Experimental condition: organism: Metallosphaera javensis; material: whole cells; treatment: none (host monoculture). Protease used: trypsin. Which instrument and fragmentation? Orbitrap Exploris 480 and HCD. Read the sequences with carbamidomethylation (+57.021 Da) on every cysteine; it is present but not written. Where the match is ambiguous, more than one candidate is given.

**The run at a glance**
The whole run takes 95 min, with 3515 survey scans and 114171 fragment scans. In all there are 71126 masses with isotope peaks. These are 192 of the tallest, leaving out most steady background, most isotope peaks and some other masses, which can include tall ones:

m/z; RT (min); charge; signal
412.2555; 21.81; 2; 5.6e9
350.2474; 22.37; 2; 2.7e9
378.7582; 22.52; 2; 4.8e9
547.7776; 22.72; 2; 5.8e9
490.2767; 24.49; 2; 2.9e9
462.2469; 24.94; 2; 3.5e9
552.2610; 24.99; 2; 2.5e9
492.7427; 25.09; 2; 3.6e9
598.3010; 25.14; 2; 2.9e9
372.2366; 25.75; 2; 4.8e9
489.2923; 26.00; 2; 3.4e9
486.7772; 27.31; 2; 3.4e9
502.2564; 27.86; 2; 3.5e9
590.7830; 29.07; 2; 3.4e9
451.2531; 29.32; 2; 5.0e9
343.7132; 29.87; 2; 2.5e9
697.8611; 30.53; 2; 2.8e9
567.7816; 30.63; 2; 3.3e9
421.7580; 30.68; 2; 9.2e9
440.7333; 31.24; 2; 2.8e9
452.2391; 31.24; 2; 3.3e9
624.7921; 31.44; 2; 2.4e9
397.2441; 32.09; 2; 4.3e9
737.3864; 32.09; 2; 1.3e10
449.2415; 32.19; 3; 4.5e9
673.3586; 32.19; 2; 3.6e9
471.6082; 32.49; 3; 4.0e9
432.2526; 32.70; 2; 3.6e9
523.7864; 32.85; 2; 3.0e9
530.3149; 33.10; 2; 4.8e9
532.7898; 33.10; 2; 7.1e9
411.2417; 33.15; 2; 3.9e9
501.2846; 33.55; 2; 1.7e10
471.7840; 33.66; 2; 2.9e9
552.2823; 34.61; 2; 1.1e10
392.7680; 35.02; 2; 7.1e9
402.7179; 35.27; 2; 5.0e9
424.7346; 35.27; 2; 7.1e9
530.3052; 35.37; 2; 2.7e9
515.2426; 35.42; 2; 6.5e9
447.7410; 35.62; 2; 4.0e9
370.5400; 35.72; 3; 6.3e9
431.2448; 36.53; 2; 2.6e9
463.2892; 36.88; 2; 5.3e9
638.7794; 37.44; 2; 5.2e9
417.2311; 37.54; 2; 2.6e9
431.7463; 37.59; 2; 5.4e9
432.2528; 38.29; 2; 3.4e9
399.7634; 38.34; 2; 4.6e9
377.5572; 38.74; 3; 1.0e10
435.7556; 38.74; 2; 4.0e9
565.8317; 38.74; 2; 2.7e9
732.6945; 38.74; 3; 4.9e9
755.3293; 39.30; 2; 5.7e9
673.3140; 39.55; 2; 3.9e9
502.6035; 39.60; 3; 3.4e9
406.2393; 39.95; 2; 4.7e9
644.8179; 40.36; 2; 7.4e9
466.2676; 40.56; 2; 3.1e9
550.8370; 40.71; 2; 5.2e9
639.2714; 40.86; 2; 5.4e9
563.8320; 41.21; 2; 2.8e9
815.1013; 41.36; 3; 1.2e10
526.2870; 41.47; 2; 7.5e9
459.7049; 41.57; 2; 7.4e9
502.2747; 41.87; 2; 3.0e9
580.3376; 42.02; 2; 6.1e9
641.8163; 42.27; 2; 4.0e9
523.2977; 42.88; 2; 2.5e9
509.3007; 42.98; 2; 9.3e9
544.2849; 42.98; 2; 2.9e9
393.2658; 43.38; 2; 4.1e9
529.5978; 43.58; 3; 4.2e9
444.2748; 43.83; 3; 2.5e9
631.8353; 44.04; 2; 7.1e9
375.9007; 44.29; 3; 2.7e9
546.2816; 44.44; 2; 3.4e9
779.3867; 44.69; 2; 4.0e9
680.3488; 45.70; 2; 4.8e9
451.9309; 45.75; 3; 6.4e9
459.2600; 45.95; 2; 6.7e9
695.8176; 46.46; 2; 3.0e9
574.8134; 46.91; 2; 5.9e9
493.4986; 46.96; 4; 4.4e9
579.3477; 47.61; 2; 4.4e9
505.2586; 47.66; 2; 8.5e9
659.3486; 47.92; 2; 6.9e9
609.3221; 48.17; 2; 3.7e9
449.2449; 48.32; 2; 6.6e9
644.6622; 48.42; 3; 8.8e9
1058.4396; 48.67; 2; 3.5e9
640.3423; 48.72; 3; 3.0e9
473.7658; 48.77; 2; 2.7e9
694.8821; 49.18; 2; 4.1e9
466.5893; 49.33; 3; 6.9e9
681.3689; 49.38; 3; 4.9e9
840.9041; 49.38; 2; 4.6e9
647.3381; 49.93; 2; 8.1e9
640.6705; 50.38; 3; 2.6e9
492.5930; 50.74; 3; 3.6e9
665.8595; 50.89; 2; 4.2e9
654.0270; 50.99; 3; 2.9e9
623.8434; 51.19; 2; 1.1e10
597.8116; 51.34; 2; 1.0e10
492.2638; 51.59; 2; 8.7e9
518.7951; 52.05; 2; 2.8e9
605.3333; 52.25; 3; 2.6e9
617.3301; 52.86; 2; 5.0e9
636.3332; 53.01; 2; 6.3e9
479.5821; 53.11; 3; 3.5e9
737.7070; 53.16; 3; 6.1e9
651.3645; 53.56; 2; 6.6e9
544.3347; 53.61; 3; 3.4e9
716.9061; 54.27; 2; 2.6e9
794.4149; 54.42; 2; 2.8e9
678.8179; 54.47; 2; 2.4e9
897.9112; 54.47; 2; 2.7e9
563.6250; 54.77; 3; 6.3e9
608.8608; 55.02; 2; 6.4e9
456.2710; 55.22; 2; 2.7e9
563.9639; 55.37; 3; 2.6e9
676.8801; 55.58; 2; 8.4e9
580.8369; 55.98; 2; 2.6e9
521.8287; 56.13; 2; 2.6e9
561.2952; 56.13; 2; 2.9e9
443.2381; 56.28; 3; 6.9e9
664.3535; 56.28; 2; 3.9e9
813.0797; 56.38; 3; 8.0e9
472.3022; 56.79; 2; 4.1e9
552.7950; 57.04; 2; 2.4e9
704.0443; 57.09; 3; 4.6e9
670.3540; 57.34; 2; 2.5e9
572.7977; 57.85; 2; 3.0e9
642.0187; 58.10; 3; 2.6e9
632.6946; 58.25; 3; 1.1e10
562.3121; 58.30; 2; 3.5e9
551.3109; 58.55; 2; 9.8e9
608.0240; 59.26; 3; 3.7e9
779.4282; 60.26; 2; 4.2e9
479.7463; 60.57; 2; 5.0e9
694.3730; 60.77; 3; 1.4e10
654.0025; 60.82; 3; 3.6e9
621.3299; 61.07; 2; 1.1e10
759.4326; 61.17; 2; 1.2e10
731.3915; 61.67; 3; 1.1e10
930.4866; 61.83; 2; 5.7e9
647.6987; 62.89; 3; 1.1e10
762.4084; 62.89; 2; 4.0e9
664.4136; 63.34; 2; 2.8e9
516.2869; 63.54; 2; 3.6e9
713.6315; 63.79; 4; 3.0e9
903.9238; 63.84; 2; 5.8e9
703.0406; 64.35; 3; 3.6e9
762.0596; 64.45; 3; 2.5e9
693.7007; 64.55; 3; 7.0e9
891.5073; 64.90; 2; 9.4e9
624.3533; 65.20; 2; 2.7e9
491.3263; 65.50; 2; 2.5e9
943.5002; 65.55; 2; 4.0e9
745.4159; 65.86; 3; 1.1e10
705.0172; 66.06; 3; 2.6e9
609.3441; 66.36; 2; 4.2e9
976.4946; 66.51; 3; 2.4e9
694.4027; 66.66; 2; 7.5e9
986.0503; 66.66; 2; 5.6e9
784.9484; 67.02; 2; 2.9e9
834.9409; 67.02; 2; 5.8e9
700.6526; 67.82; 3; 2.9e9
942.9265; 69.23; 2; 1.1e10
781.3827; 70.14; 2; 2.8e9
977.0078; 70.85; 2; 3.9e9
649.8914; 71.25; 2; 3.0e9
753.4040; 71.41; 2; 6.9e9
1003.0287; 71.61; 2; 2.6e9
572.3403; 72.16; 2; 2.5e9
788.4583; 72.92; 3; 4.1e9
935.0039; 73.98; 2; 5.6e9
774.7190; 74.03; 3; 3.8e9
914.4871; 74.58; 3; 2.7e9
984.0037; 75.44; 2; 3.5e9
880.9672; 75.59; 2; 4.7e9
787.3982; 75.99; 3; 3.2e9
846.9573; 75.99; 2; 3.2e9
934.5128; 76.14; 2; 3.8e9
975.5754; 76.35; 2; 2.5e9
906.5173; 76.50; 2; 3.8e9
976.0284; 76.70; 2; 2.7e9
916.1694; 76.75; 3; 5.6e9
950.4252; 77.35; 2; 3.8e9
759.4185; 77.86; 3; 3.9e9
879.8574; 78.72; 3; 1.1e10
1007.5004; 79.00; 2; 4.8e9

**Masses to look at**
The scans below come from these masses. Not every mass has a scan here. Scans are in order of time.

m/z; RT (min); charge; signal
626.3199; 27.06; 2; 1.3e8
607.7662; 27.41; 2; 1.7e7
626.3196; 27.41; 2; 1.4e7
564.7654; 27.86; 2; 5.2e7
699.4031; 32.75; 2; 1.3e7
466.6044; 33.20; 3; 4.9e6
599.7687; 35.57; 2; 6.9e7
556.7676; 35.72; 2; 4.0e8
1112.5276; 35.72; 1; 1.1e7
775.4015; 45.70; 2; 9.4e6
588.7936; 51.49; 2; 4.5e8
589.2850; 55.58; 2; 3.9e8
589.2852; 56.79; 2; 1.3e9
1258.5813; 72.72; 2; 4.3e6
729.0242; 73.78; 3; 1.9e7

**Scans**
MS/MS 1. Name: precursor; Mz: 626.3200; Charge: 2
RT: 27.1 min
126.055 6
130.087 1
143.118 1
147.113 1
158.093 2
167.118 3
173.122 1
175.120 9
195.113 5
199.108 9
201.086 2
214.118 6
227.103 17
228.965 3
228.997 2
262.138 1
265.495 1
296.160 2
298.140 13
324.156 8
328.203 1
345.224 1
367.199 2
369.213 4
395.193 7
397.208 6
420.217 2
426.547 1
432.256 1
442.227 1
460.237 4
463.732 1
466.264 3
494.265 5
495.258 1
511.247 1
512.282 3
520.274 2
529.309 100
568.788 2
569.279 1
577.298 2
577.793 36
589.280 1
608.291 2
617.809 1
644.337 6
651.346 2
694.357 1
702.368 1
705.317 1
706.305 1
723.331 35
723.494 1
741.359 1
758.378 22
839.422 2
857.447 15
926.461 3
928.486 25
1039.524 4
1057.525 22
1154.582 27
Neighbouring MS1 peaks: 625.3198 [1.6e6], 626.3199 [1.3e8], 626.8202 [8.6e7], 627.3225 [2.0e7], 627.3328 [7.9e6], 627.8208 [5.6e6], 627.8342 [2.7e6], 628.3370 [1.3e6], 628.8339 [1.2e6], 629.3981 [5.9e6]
Fragment ions:
175.12  y1 +R
345.22  y3 +GI
432.26  y4 +S
529.31  y5 +P
644.34  y6 +D
758.38  y7 +N
857.45  y8 +V
928.49  y9 +A
1057.53  y10 +E
1154.58  y11 +P
577.79  y11++
195.11  b2 +PP
324.16  b3 +E
395.19  b4 +A
494.27  b5 +V
723.33  b7 +ND
158.09  y1-NH3
512.28  y5-NH3
741.36  y7-NH3
1039.52  y10-H2O
568.79  y11-H2O++
569.28  y11-NH3++
705.32  b7-H2O
706.31  b7-NH3
167.12  a2
296.16  a3
367.20  a4
466.26  a5
617.81  prec-NH3++
199.11  int PE-CO
201.09  int EA
214.12  int VN
227.10  int PE
298.14  int PEA
397.21  int PEAV
511.25  int PEAVN
Candidates:
#1 PPEAVNDPSGIR (very strong)

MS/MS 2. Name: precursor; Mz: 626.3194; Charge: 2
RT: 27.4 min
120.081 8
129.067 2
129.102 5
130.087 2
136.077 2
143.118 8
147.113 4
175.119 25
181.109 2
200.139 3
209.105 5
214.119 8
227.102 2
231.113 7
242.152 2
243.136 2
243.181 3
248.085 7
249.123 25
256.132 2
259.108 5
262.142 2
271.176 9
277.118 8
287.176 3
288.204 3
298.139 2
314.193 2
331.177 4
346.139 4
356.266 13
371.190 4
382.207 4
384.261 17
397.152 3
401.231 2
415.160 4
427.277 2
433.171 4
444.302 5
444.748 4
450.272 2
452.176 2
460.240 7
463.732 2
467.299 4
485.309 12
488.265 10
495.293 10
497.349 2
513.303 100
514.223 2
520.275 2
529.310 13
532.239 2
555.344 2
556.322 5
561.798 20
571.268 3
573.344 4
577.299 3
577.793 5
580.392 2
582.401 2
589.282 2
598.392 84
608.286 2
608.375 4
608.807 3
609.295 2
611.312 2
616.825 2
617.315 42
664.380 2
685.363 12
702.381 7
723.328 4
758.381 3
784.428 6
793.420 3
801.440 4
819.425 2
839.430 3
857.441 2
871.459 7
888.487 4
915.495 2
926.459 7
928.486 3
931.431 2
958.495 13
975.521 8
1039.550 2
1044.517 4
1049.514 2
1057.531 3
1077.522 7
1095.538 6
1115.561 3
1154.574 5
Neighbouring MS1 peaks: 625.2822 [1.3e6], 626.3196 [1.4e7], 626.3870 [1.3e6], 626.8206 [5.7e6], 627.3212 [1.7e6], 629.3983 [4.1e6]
The same precursor as scan 1 and at about the same time. Recurring here: scan 1's y1, y5, y7, y8, y9, y10, y11 and y11++.
Fragment ions:
175.12  y1 +R
288.20  y2 +I
529.31  y5 +PSG
758.38  y7 +ND
857.44  y8 +V
928.49  y9 +A
1057.53  y10 +E
1154.57  y11 +P
577.79  y11++
723.33  b7
1077.52  b11
271.18  y2-NH3
839.43  y8-H2O
617.32  prec-H2O++
Candidates:
#1 PPEAVNDPSGIR (strong)

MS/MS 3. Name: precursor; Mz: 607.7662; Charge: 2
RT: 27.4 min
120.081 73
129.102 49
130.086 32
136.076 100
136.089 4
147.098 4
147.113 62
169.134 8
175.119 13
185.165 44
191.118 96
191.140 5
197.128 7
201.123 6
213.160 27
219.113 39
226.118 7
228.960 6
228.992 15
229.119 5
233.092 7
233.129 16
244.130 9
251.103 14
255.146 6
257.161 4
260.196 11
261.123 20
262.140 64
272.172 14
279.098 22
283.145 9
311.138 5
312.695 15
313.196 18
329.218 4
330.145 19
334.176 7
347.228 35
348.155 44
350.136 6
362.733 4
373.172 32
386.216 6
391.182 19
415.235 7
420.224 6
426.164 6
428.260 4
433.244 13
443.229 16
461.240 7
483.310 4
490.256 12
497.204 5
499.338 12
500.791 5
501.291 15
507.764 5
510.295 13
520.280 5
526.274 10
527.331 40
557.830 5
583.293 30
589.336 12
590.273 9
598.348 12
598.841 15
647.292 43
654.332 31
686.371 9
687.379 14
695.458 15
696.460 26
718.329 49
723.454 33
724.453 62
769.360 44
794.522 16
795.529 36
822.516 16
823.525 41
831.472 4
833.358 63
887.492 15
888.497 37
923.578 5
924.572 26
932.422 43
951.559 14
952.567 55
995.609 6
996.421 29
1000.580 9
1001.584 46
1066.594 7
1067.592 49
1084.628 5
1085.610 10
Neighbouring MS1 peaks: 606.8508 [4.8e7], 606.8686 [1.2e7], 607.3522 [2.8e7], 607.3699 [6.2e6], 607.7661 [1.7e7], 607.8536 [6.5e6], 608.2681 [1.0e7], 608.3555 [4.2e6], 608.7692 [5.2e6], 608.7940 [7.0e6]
Fragment ions:
175.12  y1 +R
272.17  y2 +P
386.22  y3 +N
590.27  y5 +GM[Oxidation]
647.29  y6 +G
718.33  y7 +A
833.36  y8 +D
996.42  y9 +Y
219.11  b2 +AF
497.20  b4 +YD
255.15  y2-NH3
526.27  y5-CH4SO
583.29  y6-CH4SO
654.33  y7-CH4SO
769.36  y8-CH4SO
932.42  y9-CH4SO
191.12  a2
350.14  int YDA
426.16  int FYD
120.08  imm(F)
136.08  imm(Y)
Candidates:
#1 AFYDAGGM[Oxidation]NPR (very strong)

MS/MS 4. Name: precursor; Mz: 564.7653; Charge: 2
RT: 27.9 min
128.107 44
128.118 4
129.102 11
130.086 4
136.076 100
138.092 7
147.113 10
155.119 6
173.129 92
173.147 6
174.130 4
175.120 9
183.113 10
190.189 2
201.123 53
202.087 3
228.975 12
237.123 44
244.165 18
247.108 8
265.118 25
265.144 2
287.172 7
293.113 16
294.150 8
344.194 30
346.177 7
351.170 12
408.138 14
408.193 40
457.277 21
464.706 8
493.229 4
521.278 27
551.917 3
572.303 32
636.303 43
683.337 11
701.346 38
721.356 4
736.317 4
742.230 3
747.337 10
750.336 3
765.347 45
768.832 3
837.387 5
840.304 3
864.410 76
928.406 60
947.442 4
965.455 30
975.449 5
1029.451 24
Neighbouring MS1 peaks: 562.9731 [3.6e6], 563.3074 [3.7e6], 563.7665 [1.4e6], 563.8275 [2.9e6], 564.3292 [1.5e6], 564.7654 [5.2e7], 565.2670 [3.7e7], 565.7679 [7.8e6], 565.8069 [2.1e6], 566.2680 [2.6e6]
Fragment ions:
147.11  y1 +K
294.15  y2 +M[Oxidation]
351.17  y3 +G
408.19  y4 +G
521.28  y5 +I
636.30  y6 +D
765.35  y7 +E
928.41  y8 +Y
464.71  y8++
1029.45  y9 +T
201.12  b2 +VT
493.23  b4 +YE
129.10  y1-H2O
130.09  y1-NH3
287.17  y3-CH4SO
344.19  y4-CH4SO
457.28  y5-CH4SO
572.30  y6-CH4SO
701.35  y7-CH4SO
747.34  y7-H2O
864.41  y8-CH4SO
965.46  y9-CH4SO
183.11  b2-H2O
346.18  b3-H2O
173.13  a2
237.12  int TY-CO
247.11  int TY-H2O
265.12  int TY
293.11  int YE
408.14  int YED
136.08  imm(Y)
174.13  a2 isotope
Candidates:
#1 VTYEDIGGM[Oxidation]K (very strong)

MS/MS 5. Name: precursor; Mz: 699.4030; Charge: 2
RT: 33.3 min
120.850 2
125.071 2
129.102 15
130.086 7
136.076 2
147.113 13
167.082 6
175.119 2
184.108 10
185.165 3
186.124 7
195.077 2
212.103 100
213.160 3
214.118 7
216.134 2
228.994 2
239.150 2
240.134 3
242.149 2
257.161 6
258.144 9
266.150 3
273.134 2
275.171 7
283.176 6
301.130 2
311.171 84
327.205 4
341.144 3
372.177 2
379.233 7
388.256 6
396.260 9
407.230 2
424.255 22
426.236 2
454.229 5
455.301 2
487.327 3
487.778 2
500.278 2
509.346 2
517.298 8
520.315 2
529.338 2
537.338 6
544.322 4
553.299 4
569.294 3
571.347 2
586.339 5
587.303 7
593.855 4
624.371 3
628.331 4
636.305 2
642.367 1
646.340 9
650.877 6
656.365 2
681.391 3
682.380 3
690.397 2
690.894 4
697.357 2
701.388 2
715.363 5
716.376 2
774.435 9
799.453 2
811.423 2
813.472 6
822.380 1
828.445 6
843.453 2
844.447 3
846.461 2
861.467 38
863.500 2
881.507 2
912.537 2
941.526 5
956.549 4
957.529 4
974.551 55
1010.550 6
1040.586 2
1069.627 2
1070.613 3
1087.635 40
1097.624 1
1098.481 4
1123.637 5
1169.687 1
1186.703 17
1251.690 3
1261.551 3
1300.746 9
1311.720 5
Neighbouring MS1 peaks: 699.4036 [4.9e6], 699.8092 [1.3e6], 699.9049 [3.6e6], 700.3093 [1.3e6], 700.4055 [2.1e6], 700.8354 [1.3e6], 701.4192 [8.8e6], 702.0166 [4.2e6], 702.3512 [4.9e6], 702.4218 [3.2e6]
Fragment ions:
147.11  y1 +K
275.17  y2 +Q
388.26  y3 +L
517.30  y4 +E
646.34  y5 +E
774.44  y6 +K
861.47  y7 +S
974.55  y8 +L
487.78  y8++
1087.64  y9 +I
544.32  y9++
1186.70  y10 +V
593.86  y10++
1300.75  y11 +N
650.88  y11++
212.10  b2 +PN
311.17  b3 +V
424.26  b4 +I
537.34  b5 +L
624.37  b6 +S
881.51  b8 +KE
1010.55  b9 +E
1123.64  b10 +L
1251.69  b11 +Q
129.10  y1-H2O
130.09  y1-NH3
257.16  y2-H2O
258.14  y2-NH3
628.33  y5-H2O
843.45  y7-H2O
844.45  y7-NH3
956.55  y8-H2O
957.53  y8-NH3
1069.63  y9-H2O
1070.61  y9-NH3
1169.69  y10-NH3
642.37  y11-NH3++
195.08  b2-NH3
407.23  b4-NH3
520.32  b5-NH3
863.50  b8-H2O
184.11  a2
283.18  a3
396.26  a4
509.35  a5
690.40  prec-H2O++
690.89  prec-NH3++
185.17  int VI-CO
186.12  int NV-CO
213.16  int VI
214.12  int NV
216.13  int SK
242.15  int LQ
327.21  int NVI
372.18  int EEL
Candidates:
#1 PNVILSKEELQK (very strong)

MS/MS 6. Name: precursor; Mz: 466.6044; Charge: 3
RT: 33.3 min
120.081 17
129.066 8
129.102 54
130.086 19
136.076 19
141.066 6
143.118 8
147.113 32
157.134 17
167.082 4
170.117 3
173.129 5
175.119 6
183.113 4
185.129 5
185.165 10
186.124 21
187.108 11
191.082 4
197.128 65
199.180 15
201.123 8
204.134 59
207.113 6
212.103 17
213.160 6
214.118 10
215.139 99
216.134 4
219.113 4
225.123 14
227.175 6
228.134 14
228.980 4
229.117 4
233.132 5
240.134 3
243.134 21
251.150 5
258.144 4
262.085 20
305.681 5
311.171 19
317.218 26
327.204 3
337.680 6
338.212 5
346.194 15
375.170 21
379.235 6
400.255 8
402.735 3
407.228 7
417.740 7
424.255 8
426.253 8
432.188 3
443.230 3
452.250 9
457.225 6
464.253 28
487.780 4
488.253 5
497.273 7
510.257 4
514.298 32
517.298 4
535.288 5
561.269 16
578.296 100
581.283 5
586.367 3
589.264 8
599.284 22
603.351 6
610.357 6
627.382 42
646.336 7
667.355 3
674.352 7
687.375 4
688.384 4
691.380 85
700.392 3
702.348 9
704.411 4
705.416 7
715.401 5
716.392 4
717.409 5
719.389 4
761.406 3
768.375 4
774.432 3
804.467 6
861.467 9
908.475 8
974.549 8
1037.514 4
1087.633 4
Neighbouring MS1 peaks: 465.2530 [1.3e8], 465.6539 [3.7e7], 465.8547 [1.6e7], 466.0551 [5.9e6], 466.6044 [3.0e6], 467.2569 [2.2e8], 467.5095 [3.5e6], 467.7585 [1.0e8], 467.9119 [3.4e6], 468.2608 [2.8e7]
The same neutral mass as scan 5, in a different charge state and at about the same time. Recurring here: scan 5's y1, y4, y5, y6, y7, y8, y8++ and y9.
Fragment ions:
147.11  y1 +K
517.30  y4 +ELQ
646.34  y5 +E
774.43  y6 +K
861.47  y7 +S
974.55  y8 +L
487.78  y8++
1087.63  y9 +I
212.10  b2 +PN
311.17  b3 +V
424.26  b4 +I
129.10  y1-H2O
130.09  y1-NH3
258.14  y2-NH3
407.23  b4-NH3
Candidates:
#1 PNVILSKEELQK (strong)

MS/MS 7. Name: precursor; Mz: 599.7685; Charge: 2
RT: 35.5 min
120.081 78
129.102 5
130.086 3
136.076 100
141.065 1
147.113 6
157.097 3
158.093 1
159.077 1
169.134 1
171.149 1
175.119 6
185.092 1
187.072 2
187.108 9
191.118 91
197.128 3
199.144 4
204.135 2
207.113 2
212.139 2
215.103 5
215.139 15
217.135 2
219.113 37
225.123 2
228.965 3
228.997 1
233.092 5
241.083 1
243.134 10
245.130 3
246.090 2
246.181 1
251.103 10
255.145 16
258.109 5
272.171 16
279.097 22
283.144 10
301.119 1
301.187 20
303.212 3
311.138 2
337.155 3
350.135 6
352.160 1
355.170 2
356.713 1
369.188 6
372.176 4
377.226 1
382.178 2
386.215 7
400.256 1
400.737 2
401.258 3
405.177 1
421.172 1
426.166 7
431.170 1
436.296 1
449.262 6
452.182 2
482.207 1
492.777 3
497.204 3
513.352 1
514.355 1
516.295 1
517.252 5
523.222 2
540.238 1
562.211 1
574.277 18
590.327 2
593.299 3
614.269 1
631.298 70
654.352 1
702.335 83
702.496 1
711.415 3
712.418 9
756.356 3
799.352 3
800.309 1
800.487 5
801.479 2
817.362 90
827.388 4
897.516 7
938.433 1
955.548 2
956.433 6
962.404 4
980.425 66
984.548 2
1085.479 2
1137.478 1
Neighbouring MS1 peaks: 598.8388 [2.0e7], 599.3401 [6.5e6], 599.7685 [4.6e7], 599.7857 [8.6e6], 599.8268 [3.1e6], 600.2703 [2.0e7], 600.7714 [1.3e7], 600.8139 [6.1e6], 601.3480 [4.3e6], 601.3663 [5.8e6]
Against scan 3, this peptide measures about 16.00 Da lighter. Shared peaks include scan 3's b2, b4, y1, y2 and y3. Shifted by that mass: that scan's y5 to 574.28, y6 to 631.30, y7 to 702.34, y8 to 817.36, y9 to 980.43.
Fragment ions:
175.12  y1 +R
272.17  y2 +P
386.22  y3 +N
517.25  y4 +M
574.28  y5 +G
631.30  y6 +G
702.34  y7 +A
817.36  y8 +D
980.43  y9 +Y
219.11  b2 +AF
382.18  b3 +Y
497.20  b4 +D
158.09  y1-NH3
255.15  y2-NH3
369.19  y3-NH3
614.27  y6-NH3
799.35  y8-H2O
482.21  y9-NH3++
191.12  a2
159.08  int DA-CO
187.07  int DA
246.09  int MN
251.10  int YD-CO
279.10  int YD
283.14  int FY-CO
311.14  int FY
350.14  int YDA
426.17  int FYD
120.08  imm(F)
136.08  imm(Y)
Candidates:
#1 AFYDAGGMNPR (very strong)

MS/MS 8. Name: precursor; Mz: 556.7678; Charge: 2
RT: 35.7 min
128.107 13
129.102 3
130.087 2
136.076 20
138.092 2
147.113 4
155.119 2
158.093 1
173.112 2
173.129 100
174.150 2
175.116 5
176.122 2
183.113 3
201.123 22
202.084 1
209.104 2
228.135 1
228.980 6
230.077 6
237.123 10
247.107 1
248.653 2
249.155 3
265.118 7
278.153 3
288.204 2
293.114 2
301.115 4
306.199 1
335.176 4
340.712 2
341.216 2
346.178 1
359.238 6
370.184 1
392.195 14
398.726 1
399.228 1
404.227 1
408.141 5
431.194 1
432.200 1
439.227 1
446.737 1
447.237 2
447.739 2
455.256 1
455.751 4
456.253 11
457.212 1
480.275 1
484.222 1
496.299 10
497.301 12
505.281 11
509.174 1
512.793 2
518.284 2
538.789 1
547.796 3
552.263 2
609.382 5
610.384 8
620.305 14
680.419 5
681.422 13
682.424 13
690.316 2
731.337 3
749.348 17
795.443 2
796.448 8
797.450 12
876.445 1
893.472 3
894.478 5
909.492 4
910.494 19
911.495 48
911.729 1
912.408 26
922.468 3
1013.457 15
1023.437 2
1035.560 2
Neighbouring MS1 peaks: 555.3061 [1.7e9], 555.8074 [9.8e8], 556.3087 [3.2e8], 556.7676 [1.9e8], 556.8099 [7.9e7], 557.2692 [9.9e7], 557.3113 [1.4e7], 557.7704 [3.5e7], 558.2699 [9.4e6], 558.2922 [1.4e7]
Relative to scan 4, the neutral mass is about 16.00 Da lighter. Recurring here: that scan's b2 and y1. Shifted by that mass: scan 4's y2 to 278.15, y3 to 335.18, y4 to 392.20, y5 to 505.28, y6 to 620.31.
Fragment ions:
147.11  y1 +K
278.15  y2 +M
335.18  y3 +G
392.20  y4 +G
505.28  y5 +I
620.31  y6 +D
749.35  y7 +E
912.41  y8 +Y
1013.46  y9 +T
201.12  b2 +VT
129.10  y1-H2O
130.09  y1-NH3
731.34  y7-H2O
183.11  b2-H2O
346.18  b3-H2O
173.13  a2
228.14  int IGG
237.12  int TY-CO
247.11  int TY-H2O
265.12  int TY
293.11  int YE
408.14  int YED
136.08  imm(Y)
Candidates:
#1 VTYEDIGGMK (very strong)
Another precursor seems to contribute: SINDALHALR (2+, m/z 555.31): y2 288.20, y3 359.24, y4 496.30, y5 609.38, y6 680.42, y7 795.44, y8 909.49

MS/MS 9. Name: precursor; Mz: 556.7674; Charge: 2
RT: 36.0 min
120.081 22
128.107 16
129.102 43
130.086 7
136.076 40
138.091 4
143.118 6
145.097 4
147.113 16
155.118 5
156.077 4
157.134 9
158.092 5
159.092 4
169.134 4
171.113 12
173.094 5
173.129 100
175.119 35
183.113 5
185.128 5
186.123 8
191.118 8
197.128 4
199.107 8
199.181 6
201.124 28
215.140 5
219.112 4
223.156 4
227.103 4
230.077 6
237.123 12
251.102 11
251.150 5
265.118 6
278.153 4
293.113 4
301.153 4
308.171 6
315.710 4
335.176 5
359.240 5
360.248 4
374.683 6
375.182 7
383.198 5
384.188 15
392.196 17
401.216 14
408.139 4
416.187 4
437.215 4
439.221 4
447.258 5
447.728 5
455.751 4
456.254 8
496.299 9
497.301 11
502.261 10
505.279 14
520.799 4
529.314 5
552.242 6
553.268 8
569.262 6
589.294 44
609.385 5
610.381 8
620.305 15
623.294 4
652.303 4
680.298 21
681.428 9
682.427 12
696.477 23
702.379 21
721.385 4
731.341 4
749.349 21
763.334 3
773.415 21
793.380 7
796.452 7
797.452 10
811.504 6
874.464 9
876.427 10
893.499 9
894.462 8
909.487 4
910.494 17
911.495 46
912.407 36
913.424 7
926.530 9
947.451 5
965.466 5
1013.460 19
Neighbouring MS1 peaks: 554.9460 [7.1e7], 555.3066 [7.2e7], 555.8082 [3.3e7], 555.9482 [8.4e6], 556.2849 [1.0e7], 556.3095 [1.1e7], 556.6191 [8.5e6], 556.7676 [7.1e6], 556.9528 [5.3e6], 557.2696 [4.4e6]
The same precursor as scan 8 and at about the same time. Recurring here: that scan's y2, y3, y4, y5, y6, y7, y8 and y9.
Fragment ions:
147.11  y1 +K
278.15  y2 +M
335.18  y3 +G
392.20  y4 +G
505.28  y5 +I
620.31  y6 +D
749.35  y7 +E
375.18  y7++
912.41  y8 +Y
1013.46  y9 +T
201.12  b2 +VT
129.10  y1-H2O
130.09  y1-NH3
731.34  y7-H2O
183.11  b2-H2O
173.13  a2
408.14  int YED
136.08  imm(Y)
Candidates:
#1 VTYEDIGGMK (very strong)
Another precursor seems to contribute: SINDALHALR (2+, m/z 555.31): y1 175.12, y3 359.24, y4 496.30, y5 609.39, y8 909.49

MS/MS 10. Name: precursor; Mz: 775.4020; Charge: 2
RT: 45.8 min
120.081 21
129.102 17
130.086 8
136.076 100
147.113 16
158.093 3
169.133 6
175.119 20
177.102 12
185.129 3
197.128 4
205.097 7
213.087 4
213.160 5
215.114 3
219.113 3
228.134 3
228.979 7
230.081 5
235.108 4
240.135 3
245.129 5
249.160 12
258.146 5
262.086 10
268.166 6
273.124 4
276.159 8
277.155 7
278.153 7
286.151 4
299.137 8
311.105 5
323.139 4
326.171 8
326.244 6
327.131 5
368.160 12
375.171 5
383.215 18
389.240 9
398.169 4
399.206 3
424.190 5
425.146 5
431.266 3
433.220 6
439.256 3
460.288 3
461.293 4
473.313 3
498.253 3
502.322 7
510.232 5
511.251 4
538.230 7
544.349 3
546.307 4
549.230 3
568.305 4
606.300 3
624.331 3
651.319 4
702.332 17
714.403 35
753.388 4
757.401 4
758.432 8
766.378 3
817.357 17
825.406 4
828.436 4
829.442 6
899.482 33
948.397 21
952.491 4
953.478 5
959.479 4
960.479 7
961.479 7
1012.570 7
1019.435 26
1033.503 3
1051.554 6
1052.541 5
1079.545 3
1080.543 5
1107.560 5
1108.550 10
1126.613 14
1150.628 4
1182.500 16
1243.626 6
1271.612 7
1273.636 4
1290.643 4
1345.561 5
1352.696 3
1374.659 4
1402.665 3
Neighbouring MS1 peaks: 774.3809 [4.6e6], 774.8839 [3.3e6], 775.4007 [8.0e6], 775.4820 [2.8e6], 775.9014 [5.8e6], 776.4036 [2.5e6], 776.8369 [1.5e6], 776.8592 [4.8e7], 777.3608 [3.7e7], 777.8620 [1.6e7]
Fragment ions: no assignments
Candidates: unidentified

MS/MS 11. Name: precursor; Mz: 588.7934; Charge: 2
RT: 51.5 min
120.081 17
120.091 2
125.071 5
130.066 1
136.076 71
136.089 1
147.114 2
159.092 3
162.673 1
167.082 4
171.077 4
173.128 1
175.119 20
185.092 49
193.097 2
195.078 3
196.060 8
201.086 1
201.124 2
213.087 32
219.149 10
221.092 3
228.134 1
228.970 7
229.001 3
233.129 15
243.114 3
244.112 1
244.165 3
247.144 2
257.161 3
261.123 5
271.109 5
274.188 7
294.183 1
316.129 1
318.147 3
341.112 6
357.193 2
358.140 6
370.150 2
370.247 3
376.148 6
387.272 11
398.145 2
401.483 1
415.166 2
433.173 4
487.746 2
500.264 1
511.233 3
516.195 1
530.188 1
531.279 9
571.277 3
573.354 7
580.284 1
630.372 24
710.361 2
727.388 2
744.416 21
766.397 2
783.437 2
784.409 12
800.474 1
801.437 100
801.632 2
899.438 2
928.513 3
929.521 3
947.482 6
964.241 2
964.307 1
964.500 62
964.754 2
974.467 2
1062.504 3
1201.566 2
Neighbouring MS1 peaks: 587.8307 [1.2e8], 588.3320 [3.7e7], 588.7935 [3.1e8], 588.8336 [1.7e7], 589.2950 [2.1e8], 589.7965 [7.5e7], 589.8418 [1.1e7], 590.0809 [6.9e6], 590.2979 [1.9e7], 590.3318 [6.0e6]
Fragment ions:
175.12  y1 +R
274.19  y2 +V
387.27  y3 +L
573.35  y4 +W
630.37  y5 +G
744.42  y6 +N
801.44  y7 +G
964.50  y8 +Y
531.28  y9++ +P
213.09  b2 +DP
376.15  b3 +Y
433.17  b4 +G
257.16  y2-NH3
370.25  y3-NH3
727.39  y6-NH3
784.41  y7-NH3
947.48  y8-NH3
195.08  b2-H2O
358.14  b3-H2O
415.17  b4-H2O
530.19  b5-NH3
185.09  a2
580.28  prec-NH3++
193.10  int YG-CO
221.09  int YG
233.13  int PY-CO
261.12  int PY
318.15  int PYG
357.19  int GWL
136.08  imm(Y)
159.09  imm(W)
Candidates:
#1 DPYGNGWLVR (very strong)

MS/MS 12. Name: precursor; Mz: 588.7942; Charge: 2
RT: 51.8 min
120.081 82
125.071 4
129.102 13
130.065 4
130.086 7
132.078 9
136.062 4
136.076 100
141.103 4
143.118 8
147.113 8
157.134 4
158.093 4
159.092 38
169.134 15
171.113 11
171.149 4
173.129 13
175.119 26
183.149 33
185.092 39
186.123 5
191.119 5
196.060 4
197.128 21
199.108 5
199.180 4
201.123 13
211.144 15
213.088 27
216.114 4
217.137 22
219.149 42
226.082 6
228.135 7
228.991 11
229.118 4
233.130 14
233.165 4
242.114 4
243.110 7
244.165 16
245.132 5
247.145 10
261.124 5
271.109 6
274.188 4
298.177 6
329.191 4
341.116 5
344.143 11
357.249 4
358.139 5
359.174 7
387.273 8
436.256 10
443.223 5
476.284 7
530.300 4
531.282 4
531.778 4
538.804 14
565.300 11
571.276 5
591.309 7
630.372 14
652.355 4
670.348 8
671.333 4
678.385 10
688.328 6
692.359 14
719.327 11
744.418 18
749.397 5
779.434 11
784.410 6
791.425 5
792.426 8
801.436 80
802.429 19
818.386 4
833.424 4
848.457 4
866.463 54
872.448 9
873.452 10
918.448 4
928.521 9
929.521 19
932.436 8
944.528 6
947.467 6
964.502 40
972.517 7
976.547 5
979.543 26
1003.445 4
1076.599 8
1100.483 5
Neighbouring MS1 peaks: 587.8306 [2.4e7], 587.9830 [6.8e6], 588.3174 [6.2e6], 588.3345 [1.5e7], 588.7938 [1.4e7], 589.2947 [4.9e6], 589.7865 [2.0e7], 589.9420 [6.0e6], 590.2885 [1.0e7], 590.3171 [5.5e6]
The same precursor as scan 11 and at about the same time. Shared peaks include scan 11's y1, y2, y3, y5, y6, y7, y8 and y9++.
Fragment ions:
175.12  y1 +R
274.19  y2 +V
387.27  y3 +L
630.37  y5 +GW
744.42  y6 +N
801.44  y7 +G
964.50  y8 +Y
531.28  y9++ +P
213.09  b2 +DP
158.09  y1-NH3
784.41  y7-NH3
947.47  y8-NH3
358.14  b3-H2O
185.09  a2
136.08  imm(Y)
159.09  imm(W)
Candidates:
#1 DPYGNGWLVR (very strong)

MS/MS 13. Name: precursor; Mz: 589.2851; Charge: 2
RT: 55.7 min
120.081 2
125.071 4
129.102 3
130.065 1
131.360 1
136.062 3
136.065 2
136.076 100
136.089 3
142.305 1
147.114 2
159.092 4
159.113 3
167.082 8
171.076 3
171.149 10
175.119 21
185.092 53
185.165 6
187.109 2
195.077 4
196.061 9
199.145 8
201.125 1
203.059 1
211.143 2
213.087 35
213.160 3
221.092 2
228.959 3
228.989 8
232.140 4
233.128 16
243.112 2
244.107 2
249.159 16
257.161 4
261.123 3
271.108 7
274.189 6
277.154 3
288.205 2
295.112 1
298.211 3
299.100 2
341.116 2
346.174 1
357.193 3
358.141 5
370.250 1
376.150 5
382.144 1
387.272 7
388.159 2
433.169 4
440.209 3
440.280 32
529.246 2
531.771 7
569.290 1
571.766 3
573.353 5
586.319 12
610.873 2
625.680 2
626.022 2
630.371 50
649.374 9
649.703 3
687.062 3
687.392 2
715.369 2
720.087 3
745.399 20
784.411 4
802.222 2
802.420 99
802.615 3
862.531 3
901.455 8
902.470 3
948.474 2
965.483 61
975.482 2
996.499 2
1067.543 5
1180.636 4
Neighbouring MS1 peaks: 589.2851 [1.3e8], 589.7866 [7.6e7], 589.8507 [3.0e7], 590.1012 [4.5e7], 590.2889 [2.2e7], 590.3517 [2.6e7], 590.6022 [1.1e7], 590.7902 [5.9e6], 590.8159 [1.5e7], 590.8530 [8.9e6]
Relative to scan 12, the neutral mass is about 0.98 Da heavier. Shared peaks include that scan's b2, y1, y2, y3 and y5. Shifted by that mass, divided by the ion's charge: that scan's y6 to 745.40, y7 to 802.42, y8 to 965.48, y9++ to 531.77.
Fragment ions:
175.12  y1 +R
274.19  y2 +V
387.27  y3 +L
573.35  y4 +W
630.37  y5 +G
745.40  y6 +N[Deamidated]
802.42  y7 +G
965.48  y8 +Y
531.77  y9++ +P
213.09  b2 +DP
376.15  b3 +Y
433.17  b4 +G
257.16  y2-NH3
195.08  b2-H2O
358.14  b3-H2O
185.09  a2
185.17  int LV-CO
213.16  int LV
221.09  int YG
233.13  int PY-CO
244.11  int GW
261.12  int PY
357.19  int GWL
136.08  imm(Y)
159.09  imm(W)
Candidates:
#1 DPYGN[Deamidated]GWLVR (very strong)

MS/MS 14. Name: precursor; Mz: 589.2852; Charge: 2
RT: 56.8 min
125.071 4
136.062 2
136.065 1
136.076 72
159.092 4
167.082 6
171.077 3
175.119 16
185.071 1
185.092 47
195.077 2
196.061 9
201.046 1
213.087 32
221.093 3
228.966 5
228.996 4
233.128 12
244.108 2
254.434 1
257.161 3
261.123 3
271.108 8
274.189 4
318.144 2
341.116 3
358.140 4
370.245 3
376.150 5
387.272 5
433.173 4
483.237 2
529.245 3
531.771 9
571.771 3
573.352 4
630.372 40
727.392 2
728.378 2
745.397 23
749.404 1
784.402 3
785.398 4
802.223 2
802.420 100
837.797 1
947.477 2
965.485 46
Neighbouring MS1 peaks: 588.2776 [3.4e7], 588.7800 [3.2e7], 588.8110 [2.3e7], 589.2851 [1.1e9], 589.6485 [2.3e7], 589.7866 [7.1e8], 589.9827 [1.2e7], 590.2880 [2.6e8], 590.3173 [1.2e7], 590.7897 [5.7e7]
Same precursor as scan 13. Recurring here: that scan's y2, y3, y4, y5, y6, y7, y8 and y9++.
Fragment ions:
175.12  y1 +R
274.19  y2 +V
387.27  y3 +L
573.35  y4 +W
630.37  y5 +G
745.40  y6 +N[Deamidated]
802.42  y7 +G
965.49  y8 +Y
531.77  y9++ +P
213.09  b2 +DP
376.15  b3 +Y
433.17  b4 +G
257.16  y2-NH3
370.25  y3-NH3
728.38  y6-NH3
785.40  y7-NH3
195.08  b2-H2O
358.14  b3-H2O
185.09  a2
221.09  int YG
233.13  int PY-CO
244.11  int GW
261.12  int PY
318.14  int PYG
136.08  imm(Y)
159.09  imm(W)
Candidates:
#1 DPYGN[Deamidated]GWLVR (very strong)

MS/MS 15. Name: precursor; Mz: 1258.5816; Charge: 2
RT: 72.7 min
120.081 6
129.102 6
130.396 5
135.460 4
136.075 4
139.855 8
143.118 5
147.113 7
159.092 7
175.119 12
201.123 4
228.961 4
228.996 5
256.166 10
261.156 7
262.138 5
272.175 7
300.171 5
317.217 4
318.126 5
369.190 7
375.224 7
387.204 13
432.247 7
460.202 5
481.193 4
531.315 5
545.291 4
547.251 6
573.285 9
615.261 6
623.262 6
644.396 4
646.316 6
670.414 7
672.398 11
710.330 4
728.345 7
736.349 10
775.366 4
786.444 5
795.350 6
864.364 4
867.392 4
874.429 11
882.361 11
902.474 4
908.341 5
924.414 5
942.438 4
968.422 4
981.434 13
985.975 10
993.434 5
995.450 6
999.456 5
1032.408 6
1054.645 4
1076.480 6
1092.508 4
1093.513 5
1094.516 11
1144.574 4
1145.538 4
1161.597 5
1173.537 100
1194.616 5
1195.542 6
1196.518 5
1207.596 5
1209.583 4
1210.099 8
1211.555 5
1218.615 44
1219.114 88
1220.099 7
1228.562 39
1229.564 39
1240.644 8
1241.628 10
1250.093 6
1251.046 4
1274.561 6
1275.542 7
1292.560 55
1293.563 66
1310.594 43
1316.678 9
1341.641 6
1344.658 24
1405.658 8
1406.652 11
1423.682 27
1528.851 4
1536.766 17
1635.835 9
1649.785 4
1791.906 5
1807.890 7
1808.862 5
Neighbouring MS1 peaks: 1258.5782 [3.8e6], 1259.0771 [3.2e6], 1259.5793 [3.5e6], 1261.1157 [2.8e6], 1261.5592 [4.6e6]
Fragment ions:
147.11  y1 +K
261.16  y3 +GG
795.35  y7
1292.56  y12
1405.66  y13 +I
256.17  b3 +AAI
387.20  b4 +M
573.29  b5 +W
736.35  b6 +Y
867.39  b7 +M
924.41  b8 +G
129.10  y1-H2O
1228.56  y12-CH4SO
1274.56  y12-H2O
1275.54  y12-NH3
1341.64  y13-CH4SO
993.43  b9-H2O
1092.51  b10-H2O
545.29  a5
136.08  imm(Y)
159.09  imm(W)
1093.51  b10-H2O isotope
1229.56  y12-CH4SO isotope
1293.56  y12 isotope
1406.65  y13 isotope
Candidates:
#1 AAIMWYMGSVIPPTSDCM[Oxidation]NIGGK via the M+1 peak (very strong)

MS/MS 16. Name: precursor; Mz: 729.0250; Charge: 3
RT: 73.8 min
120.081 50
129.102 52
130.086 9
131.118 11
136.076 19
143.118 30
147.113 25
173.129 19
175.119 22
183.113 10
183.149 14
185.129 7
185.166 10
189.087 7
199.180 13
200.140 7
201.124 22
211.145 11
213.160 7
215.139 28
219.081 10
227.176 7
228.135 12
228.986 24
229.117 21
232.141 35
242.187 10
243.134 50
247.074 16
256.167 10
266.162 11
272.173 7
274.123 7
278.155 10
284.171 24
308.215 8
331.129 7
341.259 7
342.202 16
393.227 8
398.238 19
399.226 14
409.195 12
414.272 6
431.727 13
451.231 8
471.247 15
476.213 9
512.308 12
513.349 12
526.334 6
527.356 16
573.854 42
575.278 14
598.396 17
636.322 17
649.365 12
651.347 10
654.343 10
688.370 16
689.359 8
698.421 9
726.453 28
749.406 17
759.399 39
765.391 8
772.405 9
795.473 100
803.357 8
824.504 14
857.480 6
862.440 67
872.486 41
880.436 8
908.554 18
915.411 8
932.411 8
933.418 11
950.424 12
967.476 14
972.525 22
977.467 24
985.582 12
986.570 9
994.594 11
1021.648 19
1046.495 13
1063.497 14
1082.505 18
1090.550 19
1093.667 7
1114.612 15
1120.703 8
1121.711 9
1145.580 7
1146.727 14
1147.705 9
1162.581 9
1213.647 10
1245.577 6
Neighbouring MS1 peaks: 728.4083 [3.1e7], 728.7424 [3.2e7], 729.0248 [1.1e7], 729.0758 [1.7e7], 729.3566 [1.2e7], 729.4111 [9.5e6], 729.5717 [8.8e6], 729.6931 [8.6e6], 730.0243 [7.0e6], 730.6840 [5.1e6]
Fragment ions:
147.11  y1 +K
278.16  y2 +M
409.20  y3 +M
636.32  y5 +NL
749.41  y6 +I
967.48  y8 +SM
1082.51  y9 +D
201.12  b2 +TV
414.27  b4 +K[Methyl]A
527.36  b5 +L
598.40  b6 +A
726.45  b7 +Q
972.53  b9 +MD
129.10  y1-H2O
130.09  y1-NH3
183.11  b2-H2O
173.13  a2
Candidates:
#1 TVK[Methyl]ALAQMDMDSMINLMMK (strong)

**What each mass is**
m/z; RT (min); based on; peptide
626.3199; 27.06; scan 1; PPEAVNDPSGIR
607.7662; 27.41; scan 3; AFYDAGGM[Oxidation]NPR
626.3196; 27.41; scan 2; PPEAVNDPSGIR
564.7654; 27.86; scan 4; VTYEDIGGM[Oxidation]K
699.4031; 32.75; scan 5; PNVILSKEELQK
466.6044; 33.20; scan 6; PNVILSKEELQK
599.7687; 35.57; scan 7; AFYDAGGMNPR
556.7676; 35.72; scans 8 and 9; VTYEDIGGMK
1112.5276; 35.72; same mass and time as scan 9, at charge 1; VTYEDIGGMK
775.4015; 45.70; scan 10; no label
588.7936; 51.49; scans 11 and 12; DPYGNGWLVR
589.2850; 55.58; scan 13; DPYGN[Deamidated]GWLVR
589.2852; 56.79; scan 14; DPYGN[Deamidated]GWLVR
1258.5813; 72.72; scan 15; AAIMWYMGSVIPPTSDCM[Oxidation]NIGGK via the M+1 peak
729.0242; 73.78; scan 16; TVK[Methyl]ALAQMDMDSMINLMMK